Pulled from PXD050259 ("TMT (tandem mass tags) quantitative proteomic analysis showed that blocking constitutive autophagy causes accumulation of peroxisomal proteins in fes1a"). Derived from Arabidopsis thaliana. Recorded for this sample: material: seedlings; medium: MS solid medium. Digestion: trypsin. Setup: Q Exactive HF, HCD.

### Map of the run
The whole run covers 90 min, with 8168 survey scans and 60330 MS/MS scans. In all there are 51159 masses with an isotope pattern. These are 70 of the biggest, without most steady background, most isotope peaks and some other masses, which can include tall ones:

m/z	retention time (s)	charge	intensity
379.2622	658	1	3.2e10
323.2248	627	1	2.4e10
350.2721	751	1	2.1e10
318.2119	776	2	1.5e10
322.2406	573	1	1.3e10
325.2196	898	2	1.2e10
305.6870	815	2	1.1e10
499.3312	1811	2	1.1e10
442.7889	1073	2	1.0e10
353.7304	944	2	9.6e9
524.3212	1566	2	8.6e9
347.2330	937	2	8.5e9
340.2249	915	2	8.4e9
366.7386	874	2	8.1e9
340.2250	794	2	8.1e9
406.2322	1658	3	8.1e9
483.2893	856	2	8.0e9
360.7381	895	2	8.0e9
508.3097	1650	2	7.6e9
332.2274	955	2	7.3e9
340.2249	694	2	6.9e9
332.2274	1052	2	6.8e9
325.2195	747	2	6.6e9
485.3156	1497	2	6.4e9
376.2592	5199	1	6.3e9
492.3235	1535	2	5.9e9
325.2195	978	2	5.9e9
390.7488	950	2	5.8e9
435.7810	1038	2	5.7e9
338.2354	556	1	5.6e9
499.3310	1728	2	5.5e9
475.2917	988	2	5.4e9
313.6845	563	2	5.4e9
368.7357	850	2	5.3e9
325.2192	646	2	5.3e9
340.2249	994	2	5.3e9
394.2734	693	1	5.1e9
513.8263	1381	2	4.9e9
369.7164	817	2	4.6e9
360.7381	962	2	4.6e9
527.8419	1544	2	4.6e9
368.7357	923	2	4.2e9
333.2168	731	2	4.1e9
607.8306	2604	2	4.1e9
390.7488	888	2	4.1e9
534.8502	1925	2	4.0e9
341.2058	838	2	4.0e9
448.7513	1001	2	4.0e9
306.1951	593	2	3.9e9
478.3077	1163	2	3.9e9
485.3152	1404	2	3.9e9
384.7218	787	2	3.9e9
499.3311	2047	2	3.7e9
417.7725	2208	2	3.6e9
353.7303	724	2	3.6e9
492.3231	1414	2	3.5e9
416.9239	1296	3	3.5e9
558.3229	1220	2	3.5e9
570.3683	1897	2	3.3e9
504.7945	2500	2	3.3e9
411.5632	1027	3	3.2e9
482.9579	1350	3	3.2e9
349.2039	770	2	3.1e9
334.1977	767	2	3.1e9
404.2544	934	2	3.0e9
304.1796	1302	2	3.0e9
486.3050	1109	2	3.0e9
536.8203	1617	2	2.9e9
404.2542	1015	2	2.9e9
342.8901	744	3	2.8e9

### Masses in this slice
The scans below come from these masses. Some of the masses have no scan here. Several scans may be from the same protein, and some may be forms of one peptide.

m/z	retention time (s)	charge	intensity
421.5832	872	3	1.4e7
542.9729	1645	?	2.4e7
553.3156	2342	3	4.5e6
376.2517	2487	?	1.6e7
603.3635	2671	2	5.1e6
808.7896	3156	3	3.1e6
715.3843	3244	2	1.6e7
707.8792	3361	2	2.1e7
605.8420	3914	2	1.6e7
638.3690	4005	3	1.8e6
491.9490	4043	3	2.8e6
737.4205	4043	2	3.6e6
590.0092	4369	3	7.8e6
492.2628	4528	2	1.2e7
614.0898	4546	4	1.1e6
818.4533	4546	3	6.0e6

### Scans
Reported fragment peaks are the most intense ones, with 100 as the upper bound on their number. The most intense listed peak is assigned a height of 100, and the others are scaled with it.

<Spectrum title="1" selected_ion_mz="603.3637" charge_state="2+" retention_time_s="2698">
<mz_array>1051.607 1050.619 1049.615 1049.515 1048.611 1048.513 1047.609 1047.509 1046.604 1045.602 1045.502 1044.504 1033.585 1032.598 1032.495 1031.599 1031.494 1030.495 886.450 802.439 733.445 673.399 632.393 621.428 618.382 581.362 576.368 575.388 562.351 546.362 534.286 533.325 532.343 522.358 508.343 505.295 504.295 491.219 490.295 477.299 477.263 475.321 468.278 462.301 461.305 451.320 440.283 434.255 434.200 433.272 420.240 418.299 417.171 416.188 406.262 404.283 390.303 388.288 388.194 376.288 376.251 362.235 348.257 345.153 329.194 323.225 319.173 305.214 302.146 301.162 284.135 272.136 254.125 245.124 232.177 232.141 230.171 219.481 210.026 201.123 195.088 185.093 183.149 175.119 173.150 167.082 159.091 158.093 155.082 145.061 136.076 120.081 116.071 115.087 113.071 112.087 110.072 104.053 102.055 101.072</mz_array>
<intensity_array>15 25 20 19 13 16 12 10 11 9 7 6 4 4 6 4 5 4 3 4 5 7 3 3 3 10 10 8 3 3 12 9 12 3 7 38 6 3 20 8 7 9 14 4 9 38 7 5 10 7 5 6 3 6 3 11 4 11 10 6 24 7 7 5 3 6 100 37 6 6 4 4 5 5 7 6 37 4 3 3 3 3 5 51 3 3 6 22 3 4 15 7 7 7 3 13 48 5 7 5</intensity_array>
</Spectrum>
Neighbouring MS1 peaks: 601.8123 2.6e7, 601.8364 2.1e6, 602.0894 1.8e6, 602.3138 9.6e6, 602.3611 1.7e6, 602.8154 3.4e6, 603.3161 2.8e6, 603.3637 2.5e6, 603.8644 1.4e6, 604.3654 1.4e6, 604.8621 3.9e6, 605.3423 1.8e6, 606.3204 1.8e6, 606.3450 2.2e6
Candidates:
- [+304.2071]-VEVTIAGGR, probability 90%
Peak annotations: 102.055 -> imm. E, 112.087 -> imm. R-NH3, 158.093 -> y(1)-NH3, 175.119 -> y(1), 232.141 -> y(2), 272.136 -> y(3)-NH3, 305.214 -> intact tag, 376.288 -> a(1), 404.283 -> b(1), 533.325 -> b(2), 632.393 -> b(3), 673.399 -> y(7), 733.445 -> b(4), 802.439 -> y(8), 1031.599 -> b(8), 1032.598 -> b(8) isotope

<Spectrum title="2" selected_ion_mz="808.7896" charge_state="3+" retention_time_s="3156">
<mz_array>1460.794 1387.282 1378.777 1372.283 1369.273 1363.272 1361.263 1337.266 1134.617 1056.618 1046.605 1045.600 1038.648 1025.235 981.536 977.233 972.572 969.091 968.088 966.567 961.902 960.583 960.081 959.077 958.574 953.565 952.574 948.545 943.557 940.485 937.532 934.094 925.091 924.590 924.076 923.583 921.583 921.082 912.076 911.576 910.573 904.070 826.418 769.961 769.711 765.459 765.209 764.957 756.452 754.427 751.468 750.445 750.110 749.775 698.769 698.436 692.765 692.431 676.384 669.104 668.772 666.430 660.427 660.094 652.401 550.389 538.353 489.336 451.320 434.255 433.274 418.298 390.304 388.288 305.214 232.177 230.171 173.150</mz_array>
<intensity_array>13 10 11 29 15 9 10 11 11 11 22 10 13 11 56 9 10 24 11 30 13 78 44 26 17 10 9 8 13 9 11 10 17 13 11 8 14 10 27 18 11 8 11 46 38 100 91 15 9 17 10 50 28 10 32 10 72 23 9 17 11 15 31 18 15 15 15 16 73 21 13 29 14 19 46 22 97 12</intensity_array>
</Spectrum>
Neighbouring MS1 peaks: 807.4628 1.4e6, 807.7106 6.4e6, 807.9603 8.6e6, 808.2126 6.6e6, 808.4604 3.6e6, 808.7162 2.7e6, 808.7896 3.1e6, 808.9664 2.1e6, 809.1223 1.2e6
Candidates:
- [+304.2071]-IAYVADK[+304.2071]DADSESK[+304.2071], probability 90%
Peak annotations: 305.214 -> intact tag, 390.304 -> a(1), 418.298 -> b(1), 451.320 -> y(1), 489.336 -> b(2), 538.353 -> y(2), 652.401 -> b(3), 751.468 -> b(4), 754.427 -> y(4), 937.532 -> b(6), 940.485 -> y(6)

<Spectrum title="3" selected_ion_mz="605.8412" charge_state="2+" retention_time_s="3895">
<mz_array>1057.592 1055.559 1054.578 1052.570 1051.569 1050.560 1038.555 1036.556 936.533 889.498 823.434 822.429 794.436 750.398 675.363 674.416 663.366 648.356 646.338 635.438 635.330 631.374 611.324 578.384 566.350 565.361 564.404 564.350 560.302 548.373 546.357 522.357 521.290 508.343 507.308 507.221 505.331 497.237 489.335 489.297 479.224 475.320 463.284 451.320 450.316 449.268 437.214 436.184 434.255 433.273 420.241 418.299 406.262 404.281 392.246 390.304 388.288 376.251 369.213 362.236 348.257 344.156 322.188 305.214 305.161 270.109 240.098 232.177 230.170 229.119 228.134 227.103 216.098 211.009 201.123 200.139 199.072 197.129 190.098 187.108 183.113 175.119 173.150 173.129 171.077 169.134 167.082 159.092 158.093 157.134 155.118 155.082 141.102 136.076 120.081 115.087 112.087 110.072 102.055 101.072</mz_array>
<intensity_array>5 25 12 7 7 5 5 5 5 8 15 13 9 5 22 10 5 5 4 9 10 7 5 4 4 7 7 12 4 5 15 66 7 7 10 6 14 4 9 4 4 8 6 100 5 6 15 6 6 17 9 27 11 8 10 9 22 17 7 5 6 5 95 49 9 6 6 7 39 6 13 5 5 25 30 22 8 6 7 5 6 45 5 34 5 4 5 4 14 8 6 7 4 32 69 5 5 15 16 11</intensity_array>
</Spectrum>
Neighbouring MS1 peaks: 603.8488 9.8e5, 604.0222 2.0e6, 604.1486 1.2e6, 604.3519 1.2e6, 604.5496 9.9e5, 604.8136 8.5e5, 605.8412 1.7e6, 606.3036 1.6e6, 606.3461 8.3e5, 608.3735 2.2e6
Candidates:
- [+304.2071]-ALGLDDFR, probability 95%
Peak annotations: 112.087 -> imm. R-NH3, 120.081 -> imm. F, 158.093 -> y(1)-NH3, 175.119 -> y(1), 305.161 -> y(2)-NH3, 305.214 -> intact tag, 322.188 -> y(2), 348.257 -> a(1), 376.251 -> b(1), 437.214 -> y(3), 489.335 -> b(2), 546.357 -> b(3), 889.498 -> b(6), 1036.556 -> b(7)

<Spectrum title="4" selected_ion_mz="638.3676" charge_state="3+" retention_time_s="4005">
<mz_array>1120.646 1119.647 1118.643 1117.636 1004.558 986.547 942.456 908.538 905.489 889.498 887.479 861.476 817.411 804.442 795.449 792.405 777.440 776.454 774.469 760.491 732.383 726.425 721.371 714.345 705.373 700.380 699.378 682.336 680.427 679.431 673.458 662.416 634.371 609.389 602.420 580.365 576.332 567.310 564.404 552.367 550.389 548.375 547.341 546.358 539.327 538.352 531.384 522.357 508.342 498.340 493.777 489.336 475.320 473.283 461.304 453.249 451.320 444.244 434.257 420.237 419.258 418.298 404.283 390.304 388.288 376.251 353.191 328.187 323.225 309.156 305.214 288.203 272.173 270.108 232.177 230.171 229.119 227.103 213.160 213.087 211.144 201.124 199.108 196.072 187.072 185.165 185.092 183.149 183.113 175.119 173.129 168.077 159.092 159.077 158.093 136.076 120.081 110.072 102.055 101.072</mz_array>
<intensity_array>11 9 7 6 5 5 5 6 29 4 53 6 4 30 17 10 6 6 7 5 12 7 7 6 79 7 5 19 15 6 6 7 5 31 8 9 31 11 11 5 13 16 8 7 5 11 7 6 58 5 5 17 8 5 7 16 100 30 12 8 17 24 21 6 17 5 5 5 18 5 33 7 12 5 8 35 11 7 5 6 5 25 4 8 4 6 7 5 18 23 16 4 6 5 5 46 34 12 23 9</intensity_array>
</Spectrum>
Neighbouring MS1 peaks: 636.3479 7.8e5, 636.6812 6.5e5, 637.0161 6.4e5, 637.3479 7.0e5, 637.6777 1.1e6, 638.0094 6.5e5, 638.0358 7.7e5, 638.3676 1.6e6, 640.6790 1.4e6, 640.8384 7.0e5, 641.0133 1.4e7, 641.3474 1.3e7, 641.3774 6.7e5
Candidates:
- [+304.2071]-VGDEVTVLDATGK[+304.2071] as its M+1 isotope, probability 99%
Peak annotations: 102.055 -> imm. E, 305.214 -> intact tag, 328.187 -> internal-VLD, 404.283 -> b(1), 451.320 -> y(1), 461.304 -> b(2), 508.342 -> y(2), 576.332 -> b(3), 609.389 -> y(3), 662.416 -> y(4)-H2O, 680.427 -> y(4), 705.373 -> b(4), 777.440 -> y(5)-H2O, 795.449 -> y(5), 804.442 -> b(5), 887.479 -> b(6)-H2O, 905.489 -> b(6), 908.538 -> y(6), 986.547 -> b(7)-H2O, 1004.558 -> b(7), 1117.636 -> b(8), 1118.643 -> b(8) isotope, 1119.647 -> b(8) 2nd isotope, 1120.646 -> b(8) 3rd isotope

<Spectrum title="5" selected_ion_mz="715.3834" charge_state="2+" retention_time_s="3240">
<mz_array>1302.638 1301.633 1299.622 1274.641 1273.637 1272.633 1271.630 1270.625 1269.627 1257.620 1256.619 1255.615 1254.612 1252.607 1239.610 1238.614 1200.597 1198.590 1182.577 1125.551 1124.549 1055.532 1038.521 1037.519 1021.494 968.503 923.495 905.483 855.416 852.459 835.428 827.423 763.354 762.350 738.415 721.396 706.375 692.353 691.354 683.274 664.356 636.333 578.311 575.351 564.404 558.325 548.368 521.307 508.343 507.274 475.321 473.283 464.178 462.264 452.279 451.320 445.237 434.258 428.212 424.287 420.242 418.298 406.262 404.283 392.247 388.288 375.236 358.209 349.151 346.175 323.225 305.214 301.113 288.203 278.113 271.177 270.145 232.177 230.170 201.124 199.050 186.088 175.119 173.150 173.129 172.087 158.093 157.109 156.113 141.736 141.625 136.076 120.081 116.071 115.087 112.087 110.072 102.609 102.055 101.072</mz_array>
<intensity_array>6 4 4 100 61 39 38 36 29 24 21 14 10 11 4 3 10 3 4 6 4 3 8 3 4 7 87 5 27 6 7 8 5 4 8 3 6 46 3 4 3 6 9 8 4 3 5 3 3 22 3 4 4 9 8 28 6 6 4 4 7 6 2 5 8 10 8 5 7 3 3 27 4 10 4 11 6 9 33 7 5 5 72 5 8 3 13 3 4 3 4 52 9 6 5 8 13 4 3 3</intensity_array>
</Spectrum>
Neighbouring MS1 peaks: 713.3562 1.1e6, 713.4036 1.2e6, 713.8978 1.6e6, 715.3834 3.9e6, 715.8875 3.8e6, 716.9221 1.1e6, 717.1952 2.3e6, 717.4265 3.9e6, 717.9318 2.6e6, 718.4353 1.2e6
Candidates:
- [+304.2071]-SDANYLSSLR, probability 99%
Peak annotations: 112.087 -> imm. R-NH3, 136.076 -> imm. Y, 157.109 -> y(1)-H2O, 158.093 -> y(1)-NH3, 175.119 -> y(1), 271.177 -> y(2)-NH3, 288.203 -> y(2), 301.113 -> internal-DAN, 305.214 -> intact tag, 349.151 -> internal-ANY, 358.209 -> y(3)-NH3, 375.236 -> y(3), 392.247 -> b(1), 445.237 -> y(4)-NH3, 462.264 -> y(4), 464.178 -> internal-DANY, 507.274 -> b(2), 558.325 -> y(5)-NH3, 575.351 -> y(5), 578.311 -> b(3), 664.356 -> a(4), 692.353 -> b(4), 706.375 -> parent-H2O^2+, 738.415 -> y(6), 827.423 -> a(5), 835.428 -> y(7)-NH3, 852.459 -> y(7), 855.416 -> b(5), 905.483 -> y(8)-H2O, 923.495 -> y(8), 968.503 -> b(6), 1021.494 -> y(9)-NH3, 1037.519 -> b(7)-H2O, 1038.521 -> y(9), 1055.532 -> b(7), 1124.549 -> b(8)-H2O, 1238.614 -> b(9)-NH3, 1239.610 -> b(9)-NH3 isotope

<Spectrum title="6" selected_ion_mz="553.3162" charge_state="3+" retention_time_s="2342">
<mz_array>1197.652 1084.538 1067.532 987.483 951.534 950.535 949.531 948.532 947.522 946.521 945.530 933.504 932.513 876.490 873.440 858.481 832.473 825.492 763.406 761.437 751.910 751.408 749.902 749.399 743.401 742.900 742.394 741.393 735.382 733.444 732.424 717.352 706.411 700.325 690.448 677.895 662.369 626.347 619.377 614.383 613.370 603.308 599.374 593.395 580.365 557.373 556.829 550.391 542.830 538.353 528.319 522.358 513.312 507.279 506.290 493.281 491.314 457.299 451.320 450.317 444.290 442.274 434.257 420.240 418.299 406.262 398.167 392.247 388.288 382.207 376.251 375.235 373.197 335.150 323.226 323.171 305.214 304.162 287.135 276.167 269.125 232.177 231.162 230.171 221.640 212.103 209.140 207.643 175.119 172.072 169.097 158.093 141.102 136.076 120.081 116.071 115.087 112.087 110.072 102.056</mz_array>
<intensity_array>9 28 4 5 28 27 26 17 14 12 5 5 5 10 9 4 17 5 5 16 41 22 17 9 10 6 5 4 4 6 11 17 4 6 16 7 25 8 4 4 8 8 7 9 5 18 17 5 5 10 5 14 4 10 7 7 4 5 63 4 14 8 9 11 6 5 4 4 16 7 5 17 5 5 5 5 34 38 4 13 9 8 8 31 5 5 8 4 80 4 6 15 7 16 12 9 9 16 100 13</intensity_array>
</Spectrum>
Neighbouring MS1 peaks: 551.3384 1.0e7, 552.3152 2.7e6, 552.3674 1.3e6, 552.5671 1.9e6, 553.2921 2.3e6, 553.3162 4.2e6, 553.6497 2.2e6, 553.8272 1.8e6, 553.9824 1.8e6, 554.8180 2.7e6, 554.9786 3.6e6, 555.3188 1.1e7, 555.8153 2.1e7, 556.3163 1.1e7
Candidates:
- [+304.2071]-RIPNGVNGLEER, probability 99%
Peak annotations: 102.056 -> imm. E, 112.087 -> imm. R-NH3, 158.093 -> y(1)-NH3, 175.119 -> y(1), 231.162 -> b(1)^2+, 269.125 -> internal-PNG, 287.135 -> y(2)-NH3, 304.162 -> y(2), 305.214 -> intact tag, 382.207 -> internal-IPNG, 528.319 -> b(7)^2+, 556.829 -> b(8)^2+, 557.373 -> b(2)-NH3, 603.308 -> y(5), 613.370 -> b(9)^2+, 677.895 -> b(10)^2+, 700.325 -> y(6)-NH3, 717.352 -> y(6), 825.492 -> b(5)-NH3, 873.440 -> y(8), 987.483 -> y(9), 1084.538 -> y(10)

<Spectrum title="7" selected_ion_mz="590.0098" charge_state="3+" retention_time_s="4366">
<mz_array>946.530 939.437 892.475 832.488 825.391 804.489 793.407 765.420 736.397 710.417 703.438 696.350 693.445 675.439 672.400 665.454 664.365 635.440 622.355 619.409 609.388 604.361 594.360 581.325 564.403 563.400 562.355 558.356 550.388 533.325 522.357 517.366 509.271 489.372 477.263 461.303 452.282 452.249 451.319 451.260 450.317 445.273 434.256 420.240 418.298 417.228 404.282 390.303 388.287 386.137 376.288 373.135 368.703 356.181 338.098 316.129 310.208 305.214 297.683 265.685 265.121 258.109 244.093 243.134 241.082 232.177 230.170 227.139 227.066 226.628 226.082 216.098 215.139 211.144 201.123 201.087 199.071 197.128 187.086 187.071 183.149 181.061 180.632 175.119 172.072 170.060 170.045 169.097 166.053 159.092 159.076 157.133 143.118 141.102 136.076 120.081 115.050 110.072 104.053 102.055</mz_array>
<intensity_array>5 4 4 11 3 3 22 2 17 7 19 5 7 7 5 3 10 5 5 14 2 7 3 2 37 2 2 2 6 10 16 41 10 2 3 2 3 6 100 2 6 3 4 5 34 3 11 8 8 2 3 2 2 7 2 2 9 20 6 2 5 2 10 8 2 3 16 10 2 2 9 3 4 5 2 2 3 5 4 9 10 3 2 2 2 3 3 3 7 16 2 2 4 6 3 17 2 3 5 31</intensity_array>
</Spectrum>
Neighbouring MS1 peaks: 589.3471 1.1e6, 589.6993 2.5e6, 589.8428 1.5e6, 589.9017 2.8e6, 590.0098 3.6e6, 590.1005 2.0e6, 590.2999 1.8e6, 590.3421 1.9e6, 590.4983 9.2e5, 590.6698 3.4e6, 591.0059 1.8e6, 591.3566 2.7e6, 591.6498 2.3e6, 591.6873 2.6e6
Candidates:
- [+304.2071]-IVWENEELK[+304.2071], probability 99%
Peak annotations: 102.055 -> imm. E, 159.092 -> imm. W, 305.214 -> intact tag, 373.135 -> internal-ENE, 390.303 -> a(1), 418.298 -> b(1), 451.319 -> y(1), 489.372 -> a(2), 517.366 -> b(2), 564.403 -> y(2), 675.439 -> y(3)-H2O, 693.445 -> y(3), 703.438 -> b(3), 804.489 -> a(4), 832.488 -> b(4), 946.530 -> b(5)

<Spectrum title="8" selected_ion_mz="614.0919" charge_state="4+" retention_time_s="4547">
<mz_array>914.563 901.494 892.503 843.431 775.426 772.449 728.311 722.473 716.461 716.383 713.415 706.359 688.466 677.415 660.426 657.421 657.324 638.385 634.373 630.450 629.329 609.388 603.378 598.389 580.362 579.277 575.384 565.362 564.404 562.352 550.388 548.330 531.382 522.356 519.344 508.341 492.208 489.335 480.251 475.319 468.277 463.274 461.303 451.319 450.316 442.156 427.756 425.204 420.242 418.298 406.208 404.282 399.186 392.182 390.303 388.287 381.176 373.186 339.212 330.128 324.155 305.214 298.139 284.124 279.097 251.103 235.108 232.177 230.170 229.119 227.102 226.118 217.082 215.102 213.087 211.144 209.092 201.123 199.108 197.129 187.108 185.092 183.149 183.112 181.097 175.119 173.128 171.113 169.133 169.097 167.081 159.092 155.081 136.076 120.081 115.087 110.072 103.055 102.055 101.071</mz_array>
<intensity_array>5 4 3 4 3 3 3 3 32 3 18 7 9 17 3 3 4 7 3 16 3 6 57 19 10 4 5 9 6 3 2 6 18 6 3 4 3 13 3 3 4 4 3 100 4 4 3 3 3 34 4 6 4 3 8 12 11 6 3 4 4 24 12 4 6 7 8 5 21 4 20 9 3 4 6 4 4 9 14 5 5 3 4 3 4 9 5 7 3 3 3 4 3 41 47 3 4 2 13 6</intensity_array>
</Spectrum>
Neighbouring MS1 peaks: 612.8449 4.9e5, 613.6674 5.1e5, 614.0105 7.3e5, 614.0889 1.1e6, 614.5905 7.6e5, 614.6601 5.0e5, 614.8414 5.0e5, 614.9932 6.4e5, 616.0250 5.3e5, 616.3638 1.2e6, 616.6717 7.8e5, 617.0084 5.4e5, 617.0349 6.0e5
Candidates:
- [+304.2071]-LANIPTPEATVDDVDFK[+304.2071], probability 99%
Peak annotations: 102.055 -> imm. E, 120.081 -> imm. F, 298.139 -> internal-PEA, 305.214 -> intact tag, 330.128 -> internal-VDD, 390.303 -> a(1), 399.186 -> internal-TPEA, 418.298 -> b(1), 425.204 -> internal-PTPE, 451.319 -> y(1), 489.335 -> b(2), 575.384 -> a(3), 598.389 -> y(2), 603.378 -> b(3), 688.466 -> a(4), 713.415 -> y(3), 716.461 -> b(4), 914.563 -> b(6)

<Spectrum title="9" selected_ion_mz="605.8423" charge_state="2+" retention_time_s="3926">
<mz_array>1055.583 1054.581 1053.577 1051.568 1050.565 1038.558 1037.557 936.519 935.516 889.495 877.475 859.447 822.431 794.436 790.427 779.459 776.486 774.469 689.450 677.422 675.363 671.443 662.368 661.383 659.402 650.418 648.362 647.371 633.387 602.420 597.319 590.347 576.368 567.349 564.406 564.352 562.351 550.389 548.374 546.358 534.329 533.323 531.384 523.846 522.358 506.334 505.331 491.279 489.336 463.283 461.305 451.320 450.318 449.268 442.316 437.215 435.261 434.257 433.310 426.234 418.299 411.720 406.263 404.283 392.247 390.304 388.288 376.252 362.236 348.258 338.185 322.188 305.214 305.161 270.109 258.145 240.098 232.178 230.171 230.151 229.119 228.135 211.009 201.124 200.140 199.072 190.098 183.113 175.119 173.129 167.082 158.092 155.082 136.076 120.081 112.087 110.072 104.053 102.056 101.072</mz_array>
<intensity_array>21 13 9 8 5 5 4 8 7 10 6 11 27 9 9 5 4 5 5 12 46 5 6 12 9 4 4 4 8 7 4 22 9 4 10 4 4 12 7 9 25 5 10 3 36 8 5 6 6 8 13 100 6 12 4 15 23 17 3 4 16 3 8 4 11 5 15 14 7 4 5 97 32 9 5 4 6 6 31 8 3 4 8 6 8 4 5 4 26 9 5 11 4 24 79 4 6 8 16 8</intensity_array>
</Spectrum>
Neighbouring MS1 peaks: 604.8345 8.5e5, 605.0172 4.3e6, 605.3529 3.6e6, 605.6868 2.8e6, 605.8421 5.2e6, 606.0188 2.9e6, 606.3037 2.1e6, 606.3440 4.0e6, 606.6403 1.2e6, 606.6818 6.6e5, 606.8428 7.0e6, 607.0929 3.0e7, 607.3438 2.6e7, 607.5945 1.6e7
The same precursor as scan 3. Recurring here: that scan's b(1), b(2), b(3), b(6), y(1), y(2) and y(3).
Candidates:
- [+304.2071]-ALGLDDFR, probability 95%
Peak annotations: 112.087 -> imm. R-NH3, 120.081 -> imm. F, 158.092 -> y(1)-NH3, 175.119 -> y(1), 305.161 -> y(2)-NH3, 305.214 -> intact tag, 322.188 -> y(2), 348.258 -> a(1), 376.252 -> b(1), 437.215 -> y(3), 489.336 -> b(2), 546.358 -> b(3), 774.469 -> b(5), 889.495 -> b(6)
Probable second peptide in the scan: [+304.2071]-SGPEFLVEQAK[+304.2071] (3+, m/z 605.02): 449.268 -> b(2), 451.320 -> y(1), 522.358 -> y(2), 650.418 -> y(3), 675.363 -> b(4), 779.459 -> y(4), 822.431 -> b(5), 935.516 -> b(6)

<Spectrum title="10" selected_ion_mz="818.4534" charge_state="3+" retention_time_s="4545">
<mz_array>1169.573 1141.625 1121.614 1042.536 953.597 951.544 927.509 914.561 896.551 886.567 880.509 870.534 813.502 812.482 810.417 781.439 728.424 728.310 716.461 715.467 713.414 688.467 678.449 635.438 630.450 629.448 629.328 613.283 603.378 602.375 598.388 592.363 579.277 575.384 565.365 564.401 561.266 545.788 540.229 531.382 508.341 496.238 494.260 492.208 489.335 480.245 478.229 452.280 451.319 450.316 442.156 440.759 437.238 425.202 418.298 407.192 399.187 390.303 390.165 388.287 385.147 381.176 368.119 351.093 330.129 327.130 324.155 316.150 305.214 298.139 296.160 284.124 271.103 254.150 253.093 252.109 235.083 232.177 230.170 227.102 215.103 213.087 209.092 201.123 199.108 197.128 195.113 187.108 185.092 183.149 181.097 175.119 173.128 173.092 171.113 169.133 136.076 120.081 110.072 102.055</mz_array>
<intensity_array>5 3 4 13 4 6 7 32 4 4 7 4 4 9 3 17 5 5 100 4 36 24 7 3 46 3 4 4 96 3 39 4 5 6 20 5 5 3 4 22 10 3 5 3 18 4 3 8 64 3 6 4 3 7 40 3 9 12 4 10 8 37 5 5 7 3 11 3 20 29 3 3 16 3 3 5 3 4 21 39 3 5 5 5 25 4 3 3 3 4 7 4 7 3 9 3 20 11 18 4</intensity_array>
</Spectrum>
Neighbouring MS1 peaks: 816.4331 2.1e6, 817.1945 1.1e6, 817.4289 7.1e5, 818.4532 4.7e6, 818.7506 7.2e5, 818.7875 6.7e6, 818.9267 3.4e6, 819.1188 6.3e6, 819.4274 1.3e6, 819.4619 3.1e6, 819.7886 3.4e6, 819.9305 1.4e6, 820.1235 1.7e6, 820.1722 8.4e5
The same neutral mass as scan 8, in a different charge state and at about the same time. Recurring here: scan 8's b(1), b(2), b(3), b(4), b(6), y(1), y(2) and y(3).
Candidates:
- [+304.2071]-LANIPTPEATVDDVDFK[+304.2071], probability 99%
Peak annotations: 102.055 -> imm. E, 120.081 -> imm. F, 171.113 -> internal-PT-CO, 173.092 -> internal-AT, 173.128 -> internal-TV-CO, 181.097 -> internal-PT-H2O, 187.108 -> internal-VD-CO, 199.108 -> internal-PT, 201.123 -> internal-TV, 209.092 -> internal-PE-H2O, 215.103 -> internal-VD, 227.102 -> internal-PE, 296.160 -> internal-PTP, 298.139 -> internal-PEA, 305.214 -> intact tag, 316.150 -> internal-TVD, 330.129 -> internal-VDD, 390.303 -> a(1), 399.187 -> internal-TPEA, 418.298 -> b(1), 425.202 -> internal-PTPE, 451.319 -> y(1), 489.335 -> b(2), 496.238 -> internal-PTPEA, 575.384 -> a(3), 598.388 -> y(2), 603.378 -> b(3), 613.283 -> internal-PEATVD, 688.467 -> a(4), 713.414 -> y(3), 716.461 -> b(4), 812.482 -> y(4), 886.567 -> a(6), 896.551 -> b(6)-H2O, 914.561 -> b(6), 927.509 -> y(5), 1042.536 -> y(6)

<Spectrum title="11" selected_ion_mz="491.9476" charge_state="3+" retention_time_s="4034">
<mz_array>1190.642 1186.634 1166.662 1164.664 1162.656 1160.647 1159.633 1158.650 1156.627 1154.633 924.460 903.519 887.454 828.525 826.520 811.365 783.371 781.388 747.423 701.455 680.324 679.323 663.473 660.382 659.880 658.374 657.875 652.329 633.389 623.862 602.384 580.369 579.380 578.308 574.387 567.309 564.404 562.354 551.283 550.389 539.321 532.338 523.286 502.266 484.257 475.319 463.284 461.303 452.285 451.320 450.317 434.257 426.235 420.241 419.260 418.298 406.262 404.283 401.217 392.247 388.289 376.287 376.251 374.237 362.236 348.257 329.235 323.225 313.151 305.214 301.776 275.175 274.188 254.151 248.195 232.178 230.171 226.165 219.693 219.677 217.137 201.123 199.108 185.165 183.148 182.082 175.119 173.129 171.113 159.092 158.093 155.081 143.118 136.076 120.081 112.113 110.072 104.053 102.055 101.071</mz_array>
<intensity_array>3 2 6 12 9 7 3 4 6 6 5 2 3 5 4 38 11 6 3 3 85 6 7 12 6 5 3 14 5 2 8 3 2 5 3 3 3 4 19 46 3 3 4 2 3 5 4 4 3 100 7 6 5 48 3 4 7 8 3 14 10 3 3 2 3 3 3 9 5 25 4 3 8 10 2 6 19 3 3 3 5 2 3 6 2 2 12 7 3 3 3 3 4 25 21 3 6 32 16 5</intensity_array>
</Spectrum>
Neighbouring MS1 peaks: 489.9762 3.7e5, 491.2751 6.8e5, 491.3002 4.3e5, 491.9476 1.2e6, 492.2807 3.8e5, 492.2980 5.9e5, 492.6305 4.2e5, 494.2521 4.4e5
Candidates:
- [+304.2071]-DMEMLVK[+304.2071], probability 85%
Peak annotations: 102.055 -> imm. E, 104.053 -> imm. M, 226.165 -> y(1)^2+, 305.214 -> intact tag, 392.247 -> a(1), 420.241 -> b(1), 451.320 -> y(1), 523.286 -> a(2), 550.389 -> y(2), 551.283 -> b(2), 652.329 -> a(3), 663.473 -> y(3), 680.324 -> b(3), 783.371 -> a(4), 811.365 -> b(4)

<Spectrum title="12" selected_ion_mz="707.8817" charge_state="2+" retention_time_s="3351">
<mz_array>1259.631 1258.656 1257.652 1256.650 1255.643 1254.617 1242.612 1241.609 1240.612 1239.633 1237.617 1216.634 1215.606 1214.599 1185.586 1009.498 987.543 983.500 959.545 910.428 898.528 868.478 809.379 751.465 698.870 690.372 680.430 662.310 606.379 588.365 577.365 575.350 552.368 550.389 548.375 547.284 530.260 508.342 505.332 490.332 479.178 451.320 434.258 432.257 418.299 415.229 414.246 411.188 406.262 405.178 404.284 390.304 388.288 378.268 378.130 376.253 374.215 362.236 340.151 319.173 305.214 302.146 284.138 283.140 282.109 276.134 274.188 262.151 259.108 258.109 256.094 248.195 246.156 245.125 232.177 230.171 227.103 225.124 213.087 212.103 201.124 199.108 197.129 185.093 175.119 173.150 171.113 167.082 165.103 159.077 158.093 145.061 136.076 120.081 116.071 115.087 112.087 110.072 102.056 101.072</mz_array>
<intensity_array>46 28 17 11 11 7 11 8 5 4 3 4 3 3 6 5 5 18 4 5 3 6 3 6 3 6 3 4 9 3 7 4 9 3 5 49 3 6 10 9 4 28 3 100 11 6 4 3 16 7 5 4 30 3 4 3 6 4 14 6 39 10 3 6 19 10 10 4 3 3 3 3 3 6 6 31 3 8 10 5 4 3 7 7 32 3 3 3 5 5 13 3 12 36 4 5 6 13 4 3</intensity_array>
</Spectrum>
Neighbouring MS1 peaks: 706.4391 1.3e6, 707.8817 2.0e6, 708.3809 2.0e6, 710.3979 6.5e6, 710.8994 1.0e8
Candidates:
- [+304.2071]-TVTFDDLGSR, probability 99%
Peak annotations: 112.087 -> imm. R-NH3, 120.081 -> imm. F, 158.093 -> y(1)-NH3, 175.119 -> y(1), 245.125 -> y(2)-NH3, 262.151 -> y(2), 302.146 -> y(3)-NH3, 305.214 -> intact tag, 319.173 -> y(3), 378.130 -> internal-FDD, 378.268 -> a(1), 406.262 -> b(1), 414.246 -> y(4)-H2O, 415.229 -> y(4)-NH3, 432.257 -> y(4), 479.178 -> internal-TFDD, 505.332 -> b(2), 530.260 -> y(5)-NH3, 547.284 -> y(5), 588.365 -> b(3)-H2O, 606.379 -> b(3), 662.310 -> y(6), 698.870 -> parent-H2O^2+, 809.379 -> y(7), 868.478 -> b(5), 910.428 -> y(8), 983.500 -> b(6), 1009.498 -> y(9)

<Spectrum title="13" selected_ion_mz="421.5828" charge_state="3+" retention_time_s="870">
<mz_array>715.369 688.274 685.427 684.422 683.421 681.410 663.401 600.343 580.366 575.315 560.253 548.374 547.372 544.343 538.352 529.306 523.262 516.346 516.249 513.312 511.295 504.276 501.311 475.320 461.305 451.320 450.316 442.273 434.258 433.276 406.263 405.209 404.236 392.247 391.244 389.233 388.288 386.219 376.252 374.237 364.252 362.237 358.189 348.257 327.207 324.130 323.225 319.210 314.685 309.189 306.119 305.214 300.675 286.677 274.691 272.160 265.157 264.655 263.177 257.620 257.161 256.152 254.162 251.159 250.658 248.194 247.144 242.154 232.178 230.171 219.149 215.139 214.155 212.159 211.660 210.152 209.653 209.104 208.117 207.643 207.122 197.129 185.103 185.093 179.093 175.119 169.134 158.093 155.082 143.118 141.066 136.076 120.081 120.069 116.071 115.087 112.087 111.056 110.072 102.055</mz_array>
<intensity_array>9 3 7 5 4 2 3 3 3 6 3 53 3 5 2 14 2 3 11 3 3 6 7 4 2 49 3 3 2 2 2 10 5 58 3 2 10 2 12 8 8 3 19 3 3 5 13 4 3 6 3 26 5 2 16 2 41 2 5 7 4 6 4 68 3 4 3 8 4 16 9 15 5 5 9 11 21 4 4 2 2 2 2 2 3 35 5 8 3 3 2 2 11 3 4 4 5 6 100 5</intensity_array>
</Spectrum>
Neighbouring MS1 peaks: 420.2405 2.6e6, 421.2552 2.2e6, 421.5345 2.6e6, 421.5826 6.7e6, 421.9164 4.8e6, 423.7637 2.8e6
Candidates:
- ISAVQTDPK[+304.2071], probability 95%
Peak annotations: 272.160 -> b(3), 274.691 -> y(2)^2+, 305.214 -> intact tag, 451.320 -> y(1), 548.374 -> y(2), 600.343 -> b(6), 663.401 -> y(3), 715.369 -> b(7)

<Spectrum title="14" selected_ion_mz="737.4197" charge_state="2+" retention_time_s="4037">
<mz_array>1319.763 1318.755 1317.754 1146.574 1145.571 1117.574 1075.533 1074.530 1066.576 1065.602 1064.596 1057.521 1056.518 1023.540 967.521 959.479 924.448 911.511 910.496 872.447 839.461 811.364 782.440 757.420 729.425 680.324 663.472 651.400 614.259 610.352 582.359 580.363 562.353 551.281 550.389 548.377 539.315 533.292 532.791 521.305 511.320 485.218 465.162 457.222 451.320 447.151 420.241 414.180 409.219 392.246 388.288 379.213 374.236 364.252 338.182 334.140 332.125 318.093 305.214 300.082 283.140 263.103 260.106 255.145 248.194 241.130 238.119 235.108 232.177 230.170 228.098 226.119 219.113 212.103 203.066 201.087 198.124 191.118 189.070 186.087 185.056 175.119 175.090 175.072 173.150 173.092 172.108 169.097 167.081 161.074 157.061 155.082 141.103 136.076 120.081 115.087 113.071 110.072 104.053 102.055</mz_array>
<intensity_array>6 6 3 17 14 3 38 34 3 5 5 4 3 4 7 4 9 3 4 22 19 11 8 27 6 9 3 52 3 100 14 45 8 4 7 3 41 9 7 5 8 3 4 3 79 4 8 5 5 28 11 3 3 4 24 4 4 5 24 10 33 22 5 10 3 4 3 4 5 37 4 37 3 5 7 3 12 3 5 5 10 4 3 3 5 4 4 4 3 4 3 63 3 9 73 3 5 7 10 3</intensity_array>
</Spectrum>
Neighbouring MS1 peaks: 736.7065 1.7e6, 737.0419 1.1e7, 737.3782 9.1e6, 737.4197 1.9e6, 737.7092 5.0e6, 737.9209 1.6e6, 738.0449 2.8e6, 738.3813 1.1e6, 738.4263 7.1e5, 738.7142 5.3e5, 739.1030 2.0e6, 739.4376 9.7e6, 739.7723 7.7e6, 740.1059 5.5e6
Same neutral mass as scan 11, at another charge and at about the same time. Shared peaks include scan 11's b(1), b(2), b(3), b(4), y(1), y(2) and y(3).
Candidates:
- [+304.2071]-DMEMLVK[+304.2071], probability 50%
Peak annotations: 102.055 -> imm. E, 104.053 -> imm. M, 305.214 -> intact tag, 392.246 -> a(1), 420.241 -> b(1), 451.320 -> y(1), 550.389 -> y(2), 551.281 -> b(2), 663.472 -> y(3), 680.324 -> b(3), 811.364 -> b(4), 924.448 -> b(5)

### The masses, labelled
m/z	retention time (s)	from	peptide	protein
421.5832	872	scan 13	ISAVQTDPK[+304.2071]	Phospho-2-dehydro-3-deoxyheptonate aldolase (Q9SK84)
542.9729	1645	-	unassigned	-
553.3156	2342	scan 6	[+304.2071]-RIPNGVNGLEER	PYD2
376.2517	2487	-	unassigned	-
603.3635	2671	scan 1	[+304.2071]-VEVTIAGGR	PYD2
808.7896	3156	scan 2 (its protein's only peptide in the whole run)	[+304.2071]-IAYVADK[+304.2071]DADSESK[+304.2071]	NUP133 (rests on one peptide)
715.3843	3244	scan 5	[+304.2071]-SDANYLSSLR	PYD2
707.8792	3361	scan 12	[+304.2071]-TVTFDDLGSR	Phospho-2-dehydro-3-deoxyheptonate aldolase (Q9SK84)
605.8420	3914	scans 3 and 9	[+304.2071]-ALGLDDFR	PYD2
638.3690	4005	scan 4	[+304.2071]-VGDEVTVLDATGK[+304.2071] as its M+1 isotope	PYD2
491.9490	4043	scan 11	[+304.2071]-DMEMLVK[+304.2071]	PYD2
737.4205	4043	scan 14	[+304.2071]-DMEMLVK[+304.2071] (uncertain)	PYD2, if the peptide is right
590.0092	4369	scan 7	[+304.2071]-IVWENEELK[+304.2071]	PYD2
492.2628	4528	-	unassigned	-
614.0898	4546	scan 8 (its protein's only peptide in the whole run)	[+304.2071]-LANIPTPEATVDDVDFK[+304.2071]	At2g46140 (rests on one peptide)
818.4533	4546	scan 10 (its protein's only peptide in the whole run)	[+304.2071]-LANIPTPEATVDDVDFK[+304.2071]	At2g46140 (rests on one peptide)

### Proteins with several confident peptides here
- Scans 1, 3, 4, 5, 6, 7, 9 and 11: 7 peptides of Dihydropyrimidinase (PYD2, Q9FMP3). These scans cover residues 81-93, 179-185, 369-388, 470-487 and 511-520 of its 531 residues. Scan 14 may belong here too.
- Scans 12 and 13: 2 peptides of Phospho-2-dehydro-3-deoxyheptonate aldolase (At1g22410, Q9SK84). These scans cover residues 37-45 and 480-489 of its 527 residues.